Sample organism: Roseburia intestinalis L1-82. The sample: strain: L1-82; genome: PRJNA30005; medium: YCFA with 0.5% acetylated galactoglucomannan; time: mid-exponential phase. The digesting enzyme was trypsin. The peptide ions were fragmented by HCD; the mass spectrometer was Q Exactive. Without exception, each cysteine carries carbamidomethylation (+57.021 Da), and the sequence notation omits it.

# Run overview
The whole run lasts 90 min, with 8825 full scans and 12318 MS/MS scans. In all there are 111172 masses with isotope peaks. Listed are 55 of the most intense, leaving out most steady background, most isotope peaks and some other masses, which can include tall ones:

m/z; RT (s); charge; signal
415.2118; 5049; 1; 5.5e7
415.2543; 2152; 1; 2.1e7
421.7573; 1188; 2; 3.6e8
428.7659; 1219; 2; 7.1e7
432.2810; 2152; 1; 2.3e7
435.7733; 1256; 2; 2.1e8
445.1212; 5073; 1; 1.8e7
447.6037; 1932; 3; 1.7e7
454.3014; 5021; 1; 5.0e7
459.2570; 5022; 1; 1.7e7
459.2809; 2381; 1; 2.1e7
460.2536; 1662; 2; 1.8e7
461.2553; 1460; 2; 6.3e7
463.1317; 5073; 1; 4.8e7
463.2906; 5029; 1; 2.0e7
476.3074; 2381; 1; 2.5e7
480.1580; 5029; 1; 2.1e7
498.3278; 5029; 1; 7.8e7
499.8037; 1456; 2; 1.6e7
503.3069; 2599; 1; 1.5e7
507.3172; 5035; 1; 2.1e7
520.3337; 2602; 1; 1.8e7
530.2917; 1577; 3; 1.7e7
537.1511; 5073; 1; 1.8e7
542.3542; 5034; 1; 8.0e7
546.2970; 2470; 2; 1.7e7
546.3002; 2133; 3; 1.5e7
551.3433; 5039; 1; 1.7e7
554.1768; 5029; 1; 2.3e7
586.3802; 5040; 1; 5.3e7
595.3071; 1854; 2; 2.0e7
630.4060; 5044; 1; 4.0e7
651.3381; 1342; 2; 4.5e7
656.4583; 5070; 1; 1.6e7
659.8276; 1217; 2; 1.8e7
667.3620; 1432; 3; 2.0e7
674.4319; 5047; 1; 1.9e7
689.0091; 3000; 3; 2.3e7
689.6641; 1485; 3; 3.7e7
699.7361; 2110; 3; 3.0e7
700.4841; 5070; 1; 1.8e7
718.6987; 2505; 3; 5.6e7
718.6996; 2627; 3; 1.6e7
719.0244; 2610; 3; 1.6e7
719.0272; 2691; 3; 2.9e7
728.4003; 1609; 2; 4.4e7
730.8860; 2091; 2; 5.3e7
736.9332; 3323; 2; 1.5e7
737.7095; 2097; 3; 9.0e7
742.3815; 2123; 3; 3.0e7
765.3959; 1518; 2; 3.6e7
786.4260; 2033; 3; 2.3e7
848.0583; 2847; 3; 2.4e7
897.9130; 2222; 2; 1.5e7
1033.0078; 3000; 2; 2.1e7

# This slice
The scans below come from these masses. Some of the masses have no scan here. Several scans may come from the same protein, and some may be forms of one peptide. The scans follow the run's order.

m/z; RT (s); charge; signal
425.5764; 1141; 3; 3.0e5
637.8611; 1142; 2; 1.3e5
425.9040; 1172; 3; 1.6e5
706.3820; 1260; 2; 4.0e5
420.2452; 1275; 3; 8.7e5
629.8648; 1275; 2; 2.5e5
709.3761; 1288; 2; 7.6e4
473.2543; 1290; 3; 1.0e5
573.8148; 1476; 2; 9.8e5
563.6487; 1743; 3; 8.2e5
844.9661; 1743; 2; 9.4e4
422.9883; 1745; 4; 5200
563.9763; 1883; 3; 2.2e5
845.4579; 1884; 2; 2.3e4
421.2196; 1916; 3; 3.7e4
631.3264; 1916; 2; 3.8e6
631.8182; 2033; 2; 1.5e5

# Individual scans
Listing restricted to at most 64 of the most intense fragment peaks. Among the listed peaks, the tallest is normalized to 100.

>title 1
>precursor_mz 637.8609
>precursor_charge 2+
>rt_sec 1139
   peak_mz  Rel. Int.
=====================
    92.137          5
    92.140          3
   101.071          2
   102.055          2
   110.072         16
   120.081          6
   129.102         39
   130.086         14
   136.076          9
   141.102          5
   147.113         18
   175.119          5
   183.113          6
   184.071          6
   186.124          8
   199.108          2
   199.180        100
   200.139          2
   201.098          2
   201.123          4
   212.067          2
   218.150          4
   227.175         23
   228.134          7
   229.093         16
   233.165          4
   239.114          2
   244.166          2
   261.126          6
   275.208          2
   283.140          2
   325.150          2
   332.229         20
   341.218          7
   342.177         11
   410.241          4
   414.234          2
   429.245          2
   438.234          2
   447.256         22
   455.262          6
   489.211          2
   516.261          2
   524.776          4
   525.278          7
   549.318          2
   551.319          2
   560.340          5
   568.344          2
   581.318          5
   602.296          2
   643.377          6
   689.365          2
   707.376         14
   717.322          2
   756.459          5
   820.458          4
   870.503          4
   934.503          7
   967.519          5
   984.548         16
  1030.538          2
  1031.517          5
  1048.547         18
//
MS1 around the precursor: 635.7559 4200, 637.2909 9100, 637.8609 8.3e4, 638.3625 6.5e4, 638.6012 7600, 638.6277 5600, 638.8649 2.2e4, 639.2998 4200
ID: LINNIM[+15.9949]LDGKK (very high)
From: Small ribosomal subunit protein uS7 (rpsG, C7GG89)
Annotation: a2 (199.18), y1-H2O (129.10), b2 (227.18), y4 (447.26), y3 (332.23), y9 (1048.55), y1 (147.11), internal-NN (229.09), y9-CH4SO (984.55), y1-NH3 (130.09), y6 (707.38), internal-INN (342.18), internal-GK (186.12), y8 (934.50), internal-IN (228.13), b3 (341.22), y6-CH4SO (643.38), b4 (455.26), internal-IM[+15.9949] (261.13), y9-NH3 (1031.52), y5 (560.34), y7-CH4SO (756.46), y10++ (581.32), y9++ (524.78), y7 (820.46), y8-CH4SO (870.50), internal-IN-CO (200.14), internal-NN-CO (201.10), internal-LDGK (414.23), y4-H2O (429.25), y6-H2O (689.37), b5 (568.34), y9-H2O (1030.54), y9-NH3++ (516.26), y10-CH4SO++ (549.32), b4-NH3 (438.23), internal-NNIM[+15.9949] (489.21), b5-NH3 (551.32), y2 (275.21)

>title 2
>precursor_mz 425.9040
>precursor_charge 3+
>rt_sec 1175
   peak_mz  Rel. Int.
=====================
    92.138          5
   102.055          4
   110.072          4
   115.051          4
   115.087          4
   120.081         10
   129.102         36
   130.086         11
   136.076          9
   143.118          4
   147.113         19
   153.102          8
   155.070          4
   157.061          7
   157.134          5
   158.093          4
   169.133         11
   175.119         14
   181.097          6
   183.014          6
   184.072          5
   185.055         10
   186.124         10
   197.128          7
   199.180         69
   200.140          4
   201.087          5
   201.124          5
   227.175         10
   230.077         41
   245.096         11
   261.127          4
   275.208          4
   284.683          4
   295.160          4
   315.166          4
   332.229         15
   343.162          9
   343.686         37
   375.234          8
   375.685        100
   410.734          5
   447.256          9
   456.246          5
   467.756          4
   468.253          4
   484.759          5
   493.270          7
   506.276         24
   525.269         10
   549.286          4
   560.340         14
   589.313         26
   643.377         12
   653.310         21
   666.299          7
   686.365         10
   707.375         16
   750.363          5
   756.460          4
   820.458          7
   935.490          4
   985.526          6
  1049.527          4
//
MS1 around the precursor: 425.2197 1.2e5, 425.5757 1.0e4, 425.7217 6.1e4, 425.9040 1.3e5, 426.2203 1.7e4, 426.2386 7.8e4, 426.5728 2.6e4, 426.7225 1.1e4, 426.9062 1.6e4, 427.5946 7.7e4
Against scan 1, this peptide measures about 0.98 Da heavier. The peaks in common include that scan's b2, y1, y2, y3, y4, y5, y6 and y7. Moved by the same mass, divided by the ion's charge: scan 1's b4 to 456.25, y8 to 935.49, y9 to 1049.53, y9++ to 525.27.
ID: LINN[+0.9840]IM[+15.9949]LDGKK (moderate) or LIN[+0.9840]NIM[+15.9949]LDGKK (very low)
These differ only in where the modification sits.
From: Small ribosomal subunit protein uS7 (rpsG, C7GG89)
Annotation (first sequence): a2 (199.18), y1-H2O (129.10), y1 (147.11), y6 (707.38), y3 (332.23), y5 (560.34), y6-CH4SO (643.38), y1-NH3 (130.09), y9++ (525.27), b2 (227.18), internal-INN[+0.9840] (343.16), y4 (447.26), y7 (820.46), y9-CH4SO++ (493.27), y9-CH4SO (985.53), y7++ (410.73), b4 (456.25), y7-CH4SO (756.46), y8 (935.49), y9 (1049.53), y2 (275.21)

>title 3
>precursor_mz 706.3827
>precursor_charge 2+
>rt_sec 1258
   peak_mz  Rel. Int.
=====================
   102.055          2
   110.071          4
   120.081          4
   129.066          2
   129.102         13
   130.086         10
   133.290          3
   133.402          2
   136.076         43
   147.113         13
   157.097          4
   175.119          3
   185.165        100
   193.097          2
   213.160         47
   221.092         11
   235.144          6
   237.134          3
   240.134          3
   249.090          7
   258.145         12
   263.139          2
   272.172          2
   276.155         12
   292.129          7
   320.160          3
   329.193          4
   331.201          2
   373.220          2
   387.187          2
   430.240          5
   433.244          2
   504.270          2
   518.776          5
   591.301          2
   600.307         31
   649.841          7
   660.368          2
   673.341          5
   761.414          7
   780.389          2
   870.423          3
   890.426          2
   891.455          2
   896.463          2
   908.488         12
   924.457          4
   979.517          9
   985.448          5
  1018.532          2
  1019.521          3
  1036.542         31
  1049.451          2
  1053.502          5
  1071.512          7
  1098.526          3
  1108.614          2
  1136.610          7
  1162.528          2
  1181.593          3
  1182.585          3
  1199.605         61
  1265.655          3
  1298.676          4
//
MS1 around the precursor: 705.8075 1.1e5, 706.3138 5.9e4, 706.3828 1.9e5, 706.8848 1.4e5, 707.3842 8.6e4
ID: IVYGAFTRVEEK (very high)
From: Small ribosomal subunit protein uS7 (rpsG, C7GG89)
Annotation: a2 (185.17), y10 (1199.61), b2 (213.16), Imm-Y (136.08), y10++ (600.31), y9 (1036.54), y1-H2O (129.10), y1 (147.11), y2-H2O (258.15), y2 (276.16), internal-YG (221.09), y1-NH3 (130.09), y8 (979.52), y6 (761.41), y11++ (649.84), b10 (1136.61), internal-YGA (292.13), internal-VY-CO (235.14), y9++ (518.78), Imm-F (120.08), y11 (1298.68), y10-NH3 (1182.59), b11 (1265.66), y10-H2O (1181.59), internal-VYG (320.16), y9-NH3 (1019.52), y3-H2O (387.19), y10-H2O++ (591.30), internal-GA (129.07), b4 (433.24), Imm-E (102.06), y4 (504.27), internal-YG-CO (193.10), a10 (1108.61), y5 (660.37), internal-VY (263.14), y9-H2O (1018.53)

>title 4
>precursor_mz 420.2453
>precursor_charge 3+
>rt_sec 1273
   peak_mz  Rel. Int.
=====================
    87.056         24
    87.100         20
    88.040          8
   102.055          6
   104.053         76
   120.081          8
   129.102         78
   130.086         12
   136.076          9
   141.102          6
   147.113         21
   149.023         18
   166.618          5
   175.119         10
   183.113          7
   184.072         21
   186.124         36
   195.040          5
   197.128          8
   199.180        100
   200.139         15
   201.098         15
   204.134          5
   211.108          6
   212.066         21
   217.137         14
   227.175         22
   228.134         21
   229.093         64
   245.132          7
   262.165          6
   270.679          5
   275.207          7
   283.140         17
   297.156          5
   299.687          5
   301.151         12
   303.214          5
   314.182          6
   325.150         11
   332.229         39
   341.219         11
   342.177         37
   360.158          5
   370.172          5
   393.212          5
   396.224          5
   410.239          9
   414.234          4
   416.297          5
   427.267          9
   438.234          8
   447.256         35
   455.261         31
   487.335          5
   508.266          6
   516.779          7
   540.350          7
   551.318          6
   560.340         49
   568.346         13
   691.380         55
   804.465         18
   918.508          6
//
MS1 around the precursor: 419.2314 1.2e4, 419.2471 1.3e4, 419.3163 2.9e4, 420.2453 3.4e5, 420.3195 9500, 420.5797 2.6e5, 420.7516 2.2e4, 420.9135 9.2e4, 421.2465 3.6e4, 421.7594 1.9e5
Against scan 1, this peptide measures about 15.99 Da lighter. The peaks in common include that scan's b3, b4, b5, y1, y2, y3, y4 and y5. Shifted by that mass, divided by the ion's charge: scan 1's y6 to 691.38, y7 to 804.47, y8 to 918.51, y9++ to 516.78.
ID: LINNIMLDGKK (very high)
From: Small ribosomal subunit protein uS7 (rpsG, C7GG89)
Annotation: a2 (199.18), y1-H2O (129.10), Imm-M (104.05), internal-NN (229.09), y6 (691.38), y5 (560.34), y3 (332.23), internal-INN (342.18), internal-GK (186.12), y4 (447.26), b4 (455.26), Imm-N (87.06), b2 (227.18), y1 (147.11), internal-IN (228.13), y7 (804.47), internal-IN-CO (200.14), internal-NN-CO (201.10), internal-IM-CO (217.14), b5 (568.35), internal-DGK (301.15), y1-NH3 (130.09), b3 (341.22), a4 (427.27), b4-NH3 (438.23), Imm-D (88.04), y9++ (516.78), y2 (275.21), internal-IM (245.13), a5 (540.35), y9-NH3++ (508.27), y8 (918.51), b5-NH3 (551.32), internal-MLD (360.16), y3++ (166.62), internal-LDGK (414.23)

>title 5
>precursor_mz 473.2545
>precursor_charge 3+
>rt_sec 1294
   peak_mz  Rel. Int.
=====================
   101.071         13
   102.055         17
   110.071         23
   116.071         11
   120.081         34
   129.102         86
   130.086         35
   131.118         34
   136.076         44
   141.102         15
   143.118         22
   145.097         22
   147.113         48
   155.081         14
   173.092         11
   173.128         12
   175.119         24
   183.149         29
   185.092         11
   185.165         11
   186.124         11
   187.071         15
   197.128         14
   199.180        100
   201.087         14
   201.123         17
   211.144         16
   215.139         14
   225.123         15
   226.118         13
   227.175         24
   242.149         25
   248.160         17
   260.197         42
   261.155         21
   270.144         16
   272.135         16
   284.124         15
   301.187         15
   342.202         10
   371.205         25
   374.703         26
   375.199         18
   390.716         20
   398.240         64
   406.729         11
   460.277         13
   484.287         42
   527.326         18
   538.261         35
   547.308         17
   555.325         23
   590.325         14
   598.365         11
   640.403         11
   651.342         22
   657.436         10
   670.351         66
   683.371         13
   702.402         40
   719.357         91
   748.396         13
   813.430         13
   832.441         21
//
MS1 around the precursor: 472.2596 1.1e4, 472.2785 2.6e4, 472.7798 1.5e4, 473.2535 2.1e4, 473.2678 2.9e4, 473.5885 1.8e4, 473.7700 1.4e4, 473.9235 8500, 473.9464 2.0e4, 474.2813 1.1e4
ID: RDVLADPLYNNK (very high)
From: Small ribosomal subunit protein uS7 (rpsG, C7GG89)
Annotation: y1-H2O (129.10), b6 (670.35), y1 (147.11), Imm-Y (136.08), b4 (484.29), y1-NH3 (130.09), y4 (538.26), y6++ (374.70), b3 (371.21), b5 (555.33), y5 (651.34), y2 (261.16), y3 (375.20), a5 (527.33), b2 (272.14), internal-ADP (284.12), y6 (748.40)

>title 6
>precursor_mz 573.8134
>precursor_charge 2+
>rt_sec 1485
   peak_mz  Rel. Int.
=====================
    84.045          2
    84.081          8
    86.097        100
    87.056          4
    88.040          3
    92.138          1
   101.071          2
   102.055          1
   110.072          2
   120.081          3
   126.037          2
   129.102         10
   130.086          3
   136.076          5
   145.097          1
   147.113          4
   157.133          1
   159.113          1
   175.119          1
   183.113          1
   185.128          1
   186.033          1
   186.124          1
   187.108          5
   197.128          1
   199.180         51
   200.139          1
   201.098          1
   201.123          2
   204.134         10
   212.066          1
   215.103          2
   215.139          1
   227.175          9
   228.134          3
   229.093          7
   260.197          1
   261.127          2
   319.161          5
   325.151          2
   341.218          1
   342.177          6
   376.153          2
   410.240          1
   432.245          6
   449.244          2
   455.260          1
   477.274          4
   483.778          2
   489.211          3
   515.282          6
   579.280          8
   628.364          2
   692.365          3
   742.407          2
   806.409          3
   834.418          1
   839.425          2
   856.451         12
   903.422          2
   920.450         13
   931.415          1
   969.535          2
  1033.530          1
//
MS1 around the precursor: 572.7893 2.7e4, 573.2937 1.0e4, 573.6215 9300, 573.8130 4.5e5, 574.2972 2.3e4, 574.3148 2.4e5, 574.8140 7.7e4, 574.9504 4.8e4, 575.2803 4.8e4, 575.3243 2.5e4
Against scan 1, the neutral mass is about 128.10 Da lighter. Shared peaks include scan 1's b2, b3, b4 and y1. Moved by the same mass: that scan's y3 to 204.13 (y2 here), y4 to 319.16 (y3 here), y5 to 432.25 (y4 here), y6 to 579.28 (y5 here), y7 to 692.37 (y6 here).
ID: LINNIM[+15.9949]LDGK (very high)
From: Small ribosomal subunit protein uS7 (rpsG, C7GG89)
Annotation: Imm-L/I (86.10), a2 (199.18), y8 (920.45), y8-CH4SO (856.45), y1-H2O (129.10), y2 (204.13), b2 (227.18), Imm-K-NH3 (84.08), y5 (579.28), internal-NN (229.09), internal-INN (342.18), y4 (432.25), y5-CH4SO (515.28), y2-NH3 (187.11), y3 (319.16), y1 (147.11), Imm-N (87.06), y1-NH3 (130.09), internal-IN (228.13), y6 (692.37), Imm-D (88.04), y7 (806.41), internal-NNIM[+15.9949] (489.21), internal-IM[+15.9949] (261.13), y6-CH4SO (628.36), y8-NH3 (903.42), y7-CH4SO (742.41), internal-M[+15.9949]LD (376.15), y9-CH4SO (969.54), y9 (1033.53), b3 (341.22), y2-H2O (186.12), b4 (455.26), internal-NN-CO (201.10), internal-IN-CO (200.14)

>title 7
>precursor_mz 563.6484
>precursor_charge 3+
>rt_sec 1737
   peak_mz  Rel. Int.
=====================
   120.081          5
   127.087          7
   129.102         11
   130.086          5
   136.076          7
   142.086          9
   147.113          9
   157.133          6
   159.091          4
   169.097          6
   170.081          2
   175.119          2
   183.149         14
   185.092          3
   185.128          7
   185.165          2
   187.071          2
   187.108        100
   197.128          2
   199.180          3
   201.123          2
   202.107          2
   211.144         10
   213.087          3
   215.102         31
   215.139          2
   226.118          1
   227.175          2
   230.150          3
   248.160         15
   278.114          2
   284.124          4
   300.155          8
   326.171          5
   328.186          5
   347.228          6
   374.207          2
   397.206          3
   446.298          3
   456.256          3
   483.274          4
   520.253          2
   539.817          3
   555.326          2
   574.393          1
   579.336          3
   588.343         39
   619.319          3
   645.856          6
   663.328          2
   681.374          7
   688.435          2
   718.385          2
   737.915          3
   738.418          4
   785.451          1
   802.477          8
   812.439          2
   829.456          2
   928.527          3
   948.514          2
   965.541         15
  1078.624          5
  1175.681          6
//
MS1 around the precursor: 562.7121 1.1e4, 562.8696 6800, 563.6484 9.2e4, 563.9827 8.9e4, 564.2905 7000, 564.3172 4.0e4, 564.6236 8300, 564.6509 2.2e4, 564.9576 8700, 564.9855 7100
ID: DVLADPLYNNKVVTK (very high)
From: Small ribosomal subunit protein uS7 (rpsG, C7GG89)
Annotation: a2 (187.11), y10++ (588.34), b2 (215.10), y8 (965.54), y2 (248.16), internal-PL-CO (183.15), y1-H2O (129.10), internal-PL (211.14), y1 (147.11), internal-LAD (300.16), y7 (802.48), Imm-Y (136.08), y12++ (681.37), internal-LA (185.13), internal-LA-CO (157.13), y11++ (645.86), y10 (1175.68), y3 (347.23), b3 (328.19), y1-NH3 (130.09), y9 (1078.62), internal-DPL (326.17), y13++ M+1 (738.42), y8++ (483.27), internal-ADP (284.12), internal-DP (213.09), y13++ (737.92), y4 (446.30), internal-LADP (397.21), y10-H2O++ (579.34), y2-H2O (230.15), internal-NNKV (456.26), internal-DP-CO (185.09), y9++ (539.82), internal-VT (201.12), y4-NH3++ (215.14), y6 (688.44), internal-PLY (374.21), internal-YN (278.11), internal-AD (187.07), y8-NH3 (948.51), internal-YNNK (520.25), y7-NH3 (785.45), y5 (574.39)

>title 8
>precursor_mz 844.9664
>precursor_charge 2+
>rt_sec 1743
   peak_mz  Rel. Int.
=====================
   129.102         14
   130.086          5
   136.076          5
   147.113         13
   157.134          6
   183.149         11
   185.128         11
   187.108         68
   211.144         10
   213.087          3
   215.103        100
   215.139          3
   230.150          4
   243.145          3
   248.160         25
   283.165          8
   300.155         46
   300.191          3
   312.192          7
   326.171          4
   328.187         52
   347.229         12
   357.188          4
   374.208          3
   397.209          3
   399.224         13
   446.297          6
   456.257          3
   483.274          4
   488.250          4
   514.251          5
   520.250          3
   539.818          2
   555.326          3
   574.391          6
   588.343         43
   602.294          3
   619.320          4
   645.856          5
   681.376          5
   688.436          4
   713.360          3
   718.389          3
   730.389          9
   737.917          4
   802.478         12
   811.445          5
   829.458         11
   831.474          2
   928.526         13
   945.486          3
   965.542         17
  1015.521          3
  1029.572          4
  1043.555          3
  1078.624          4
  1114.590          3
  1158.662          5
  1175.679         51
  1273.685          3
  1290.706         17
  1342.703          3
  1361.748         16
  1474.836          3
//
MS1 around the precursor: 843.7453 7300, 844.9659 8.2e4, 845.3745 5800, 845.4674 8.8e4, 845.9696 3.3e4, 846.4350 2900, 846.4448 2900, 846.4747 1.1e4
The same neutral mass as scan 7, at another charge and at about the same time. The peaks in common include that scan's y8++, y9, y9++, y10, y10++, y11++, y12++ and y13++.
ID: DVLADPLYNNKVVTK (very high)
From: Small ribosomal subunit protein uS7 (rpsG, C7GG89)
Annotation: b2 (215.10), a2 (187.11), b3 (328.19), y10 (1175.68), internal-LAD (300.16), y10++ (588.34), y2 (248.16), y8 (965.54), y11 (1290.71), y12 (1361.75), y1-H2O (129.10), b4 (399.22), y1 (147.11), y7 (802.48), y3 (347.23), internal-PL-CO (183.15), internal-LA (185.13), internal-PL (211.14), internal-PLYNNK (730.39), y5 (574.39), internal-LA-CO (157.13), y4 (446.30), y10-NH3 (1158.66), Imm-Y (136.08), y1-NH3 (130.09), b5 (514.25), y12++ (681.38), y11++ (645.86), y2-H2O (230.15), internal-NNK (357.19), internal-PLYN (488.25), y9 (1078.62), y8++ (483.27), internal-DPL (326.17), y6 (688.44), y13++ (737.92), internal-PLYNN (602.29), internal-YNNK (520.25), b12 (1342.70), y13 (1474.84), y11-NH3 (1273.69), internal-LADP (397.21), internal-DP (213.09), internal-PLY (374.21), a3 (300.19), internal-NK (243.15), internal-NNKV (456.26), y9++ (539.82)

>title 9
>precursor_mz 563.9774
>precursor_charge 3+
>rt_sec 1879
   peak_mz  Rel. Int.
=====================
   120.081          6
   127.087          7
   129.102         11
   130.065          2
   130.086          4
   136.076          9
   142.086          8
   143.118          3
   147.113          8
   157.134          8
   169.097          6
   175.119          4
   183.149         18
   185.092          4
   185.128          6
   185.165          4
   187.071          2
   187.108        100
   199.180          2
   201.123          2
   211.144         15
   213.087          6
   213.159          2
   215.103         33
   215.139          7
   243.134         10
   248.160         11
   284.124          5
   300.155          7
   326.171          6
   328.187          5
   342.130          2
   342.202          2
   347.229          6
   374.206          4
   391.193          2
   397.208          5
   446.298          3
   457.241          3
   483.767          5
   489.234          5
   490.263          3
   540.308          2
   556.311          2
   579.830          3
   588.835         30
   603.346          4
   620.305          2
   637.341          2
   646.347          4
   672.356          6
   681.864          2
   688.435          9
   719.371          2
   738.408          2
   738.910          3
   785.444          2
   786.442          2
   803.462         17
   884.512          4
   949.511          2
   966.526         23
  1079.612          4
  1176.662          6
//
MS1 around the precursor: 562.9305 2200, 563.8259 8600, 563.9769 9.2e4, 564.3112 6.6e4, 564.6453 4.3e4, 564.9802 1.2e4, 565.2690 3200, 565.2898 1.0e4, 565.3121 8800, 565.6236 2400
Against scan 7, the neutral mass is about 0.99 Da heavier. The peaks in common include scan 7's b2, b3, y1, y2, y3, y4 and y6. Moved by the same mass, divided by the ion's charge: scan 7's y7 to 803.46, y8 to 966.53, y8++ to 483.77, y9 to 1079.61, y9++ to 540.31.
ID: DVLADPLYN[+0.9840]NKVVTK (high)
From: Small ribosomal subunit protein uS7 (rpsG, C7GG89)
Annotation: a2 (187.11), b2 (215.10), y10++ (588.84), y8 (966.53), internal-PL-CO (183.15), y7 (803.46), internal-PL (211.14), y1-H2O (129.10), y2 (248.16), y6 (688.44), Imm-Y (136.08), y1 (147.11), internal-LA-CO (157.13), y4-NH3++ (215.14), internal-LAD (300.16), internal-LA (185.13), y3 (347.23), y10 (1176.66), internal-DP (213.09), internal-DPL (326.17), internal-DPLY (489.23), y8++ (483.77), b3 (328.19), internal-ADP (284.12), internal-LADP (397.21), y9 (1079.61), y1-NH3 (130.09), y11++ (646.35), internal-VL-CO (185.17), internal-PLY (374.21), internal-DP-CO (185.09), y10-H2O++ (579.83), internal-N[+0.9840]NKV (457.24), y13++ M+1 (738.91), y4 (446.30), y9++ (540.31), internal-VT (201.12), y13++ (738.41), y12++ (681.86), y7-NH3 (786.44), internal-AD (187.07), internal-VL (213.16), y7-H2O (785.44), y11-H2O++ (637.34)

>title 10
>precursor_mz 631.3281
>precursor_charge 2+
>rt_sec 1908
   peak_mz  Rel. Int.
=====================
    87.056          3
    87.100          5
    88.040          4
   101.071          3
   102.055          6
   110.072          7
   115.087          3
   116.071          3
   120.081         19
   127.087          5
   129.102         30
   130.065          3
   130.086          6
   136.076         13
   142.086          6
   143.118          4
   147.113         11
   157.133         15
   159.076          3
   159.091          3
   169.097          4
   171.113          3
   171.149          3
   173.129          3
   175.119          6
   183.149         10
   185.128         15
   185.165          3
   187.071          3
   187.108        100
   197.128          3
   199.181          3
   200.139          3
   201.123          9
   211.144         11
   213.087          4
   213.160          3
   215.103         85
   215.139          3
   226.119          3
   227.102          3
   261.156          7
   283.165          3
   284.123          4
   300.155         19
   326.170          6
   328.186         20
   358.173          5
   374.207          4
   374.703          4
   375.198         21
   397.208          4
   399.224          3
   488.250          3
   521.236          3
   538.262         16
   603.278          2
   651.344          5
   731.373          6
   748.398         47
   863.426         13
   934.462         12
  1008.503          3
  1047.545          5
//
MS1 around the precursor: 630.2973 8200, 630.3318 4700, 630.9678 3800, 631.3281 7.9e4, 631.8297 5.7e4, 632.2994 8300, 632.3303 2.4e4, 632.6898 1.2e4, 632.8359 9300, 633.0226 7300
Against scan 5, the neutral mass is about 156.10 Da lighter. The peaks in common include that scan's y1, y2, y3, y4, y5, y6 and y6++. Moved by the same mass: scan 5's b3 to 215.10 (b2 here), b4 to 328.19 (b3 here), b5 to 399.22 (b4 here).
ID: DVLADPLYNNK (very high)
From: Small ribosomal subunit protein uS7 (rpsG, C7GG89)
Annotation: a2 (187.11), b2 (215.10), y6 (748.40), y1-H2O (129.10), y3 (375.20), b3 (328.19), internal-LAD (300.16), y4 (538.26), internal-LA (185.13), internal-LA-CO (157.13), Imm-Y (136.08), y7 (863.43), y8 (934.46), internal-PL (211.14), y1 (147.11), internal-PL-CO (183.15), y2 (261.16), y1-NH3 (130.09), internal-DPL (326.17), y6-NH3 (731.37), y3-NH3 (358.17), y9 (1047.55), y5 (651.34), internal-DP (213.09), a1 (88.04), internal-LADP (397.21), internal-ADP (284.12), y6++ (374.70), internal-PLY (374.21), b4 (399.22), internal-VL-CO (185.17), internal-AD (187.07), internal-PLYN (488.25), Imm-N (87.06), y4-NH3 (521.24), internal-VL (213.16), internal-AD-CO (159.08)

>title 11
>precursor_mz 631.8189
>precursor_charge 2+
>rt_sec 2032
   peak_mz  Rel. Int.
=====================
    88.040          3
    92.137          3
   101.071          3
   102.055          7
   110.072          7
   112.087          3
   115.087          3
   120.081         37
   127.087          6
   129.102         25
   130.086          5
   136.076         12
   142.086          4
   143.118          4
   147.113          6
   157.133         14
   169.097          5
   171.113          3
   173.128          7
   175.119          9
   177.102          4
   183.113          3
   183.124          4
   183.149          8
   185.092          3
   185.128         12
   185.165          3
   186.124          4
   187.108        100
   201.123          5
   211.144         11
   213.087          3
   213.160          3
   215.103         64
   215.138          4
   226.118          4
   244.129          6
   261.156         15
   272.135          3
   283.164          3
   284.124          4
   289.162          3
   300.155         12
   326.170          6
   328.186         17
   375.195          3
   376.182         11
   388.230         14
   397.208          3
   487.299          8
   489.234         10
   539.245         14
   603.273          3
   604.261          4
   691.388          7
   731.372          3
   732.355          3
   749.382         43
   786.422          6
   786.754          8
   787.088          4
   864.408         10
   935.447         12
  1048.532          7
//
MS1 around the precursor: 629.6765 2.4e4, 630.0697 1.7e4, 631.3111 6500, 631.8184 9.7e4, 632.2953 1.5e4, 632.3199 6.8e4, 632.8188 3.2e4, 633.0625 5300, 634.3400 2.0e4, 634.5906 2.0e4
Against scan 10, this peptide measures about 0.98 Da heavier. Shared peaks include that scan's b2, b3, y1 and y2. Moved by the same mass, divided by the ion's charge: that scan's y3 to 376.18, y4 to 539.25, y6 to 749.38, y6++ to 375.20, y7 to 864.41.
ID: DVLADPLYN[+0.9840]NK (very high)
From: Small ribosomal subunit protein uS7 (rpsG, C7GG89)
Annotation: a2 (187.11), b2 (215.10), y6 (749.38), y1-H2O (129.10), b3 (328.19), y2 (261.16), y4 (539.25), internal-LA-CO (157.13), Imm-Y (136.08), y8 (935.45), internal-LAD (300.16), internal-LA (185.13), y3 (376.18), internal-PL (211.14), y7 (864.41), internal-DPLY (489.23), internal-PL-CO (183.15), y9 (1048.53), y1 (147.11), internal-DPL (326.17), y2-NH3 (244.13), y1-NH3 (130.09), internal-ADP (284.12), internal-PLYN[+0.9840]N (603.27), internal-VL-CO (185.17), a1 (88.04), internal-DP (213.09), internal-LADP (397.21), internal-VL (213.16), y6-NH3 (732.36), internal-DP-CO (185.09), y6++ (375.20)

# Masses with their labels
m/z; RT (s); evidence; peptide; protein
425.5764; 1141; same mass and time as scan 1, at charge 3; LINNIM[+15.9949]LDGKK; rpsG
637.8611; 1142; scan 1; LINNIM[+15.9949]LDGKK; rpsG
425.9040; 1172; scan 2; LINN[+0.9840]IM[+15.9949]LDGKK (site uncertain); rpsG
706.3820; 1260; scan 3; IVYGAFTRVEEK; rpsG
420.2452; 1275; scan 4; LINNIMLDGKK; rpsG
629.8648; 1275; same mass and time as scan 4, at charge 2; LINNIMLDGKK; rpsG
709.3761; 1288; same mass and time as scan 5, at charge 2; RDVLADPLYNNK; rpsG
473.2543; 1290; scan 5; RDVLADPLYNNK; rpsG
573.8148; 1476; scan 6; LINNIM[+15.9949]LDGK; rpsG
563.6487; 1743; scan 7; DVLADPLYNNKVVTK; rpsG
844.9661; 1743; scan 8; DVLADPLYNNKVVTK; rpsG
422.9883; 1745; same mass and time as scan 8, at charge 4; DVLADPLYNNKVVTK; rpsG
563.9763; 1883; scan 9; DVLADPLYN[+0.9840]NKVVTK; rpsG
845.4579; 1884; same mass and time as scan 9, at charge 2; DVLADPLYN[+0.9840]NKVVTK; rpsG
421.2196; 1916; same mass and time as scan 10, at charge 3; DVLADPLYNNK; rpsG
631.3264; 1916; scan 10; DVLADPLYNNK; rpsG
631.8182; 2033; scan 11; DVLADPLYN[+0.9840]NK; rpsG

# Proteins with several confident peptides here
- Scans 1, 2, 3, 4, 5, 6, 7, 8, 9, 10 and 11: 6 peptides of Small ribosomal subunit protein uS7 (rpsG, C7GG89). These scans cover residues 17-43 and 49-60 of its 163 residues.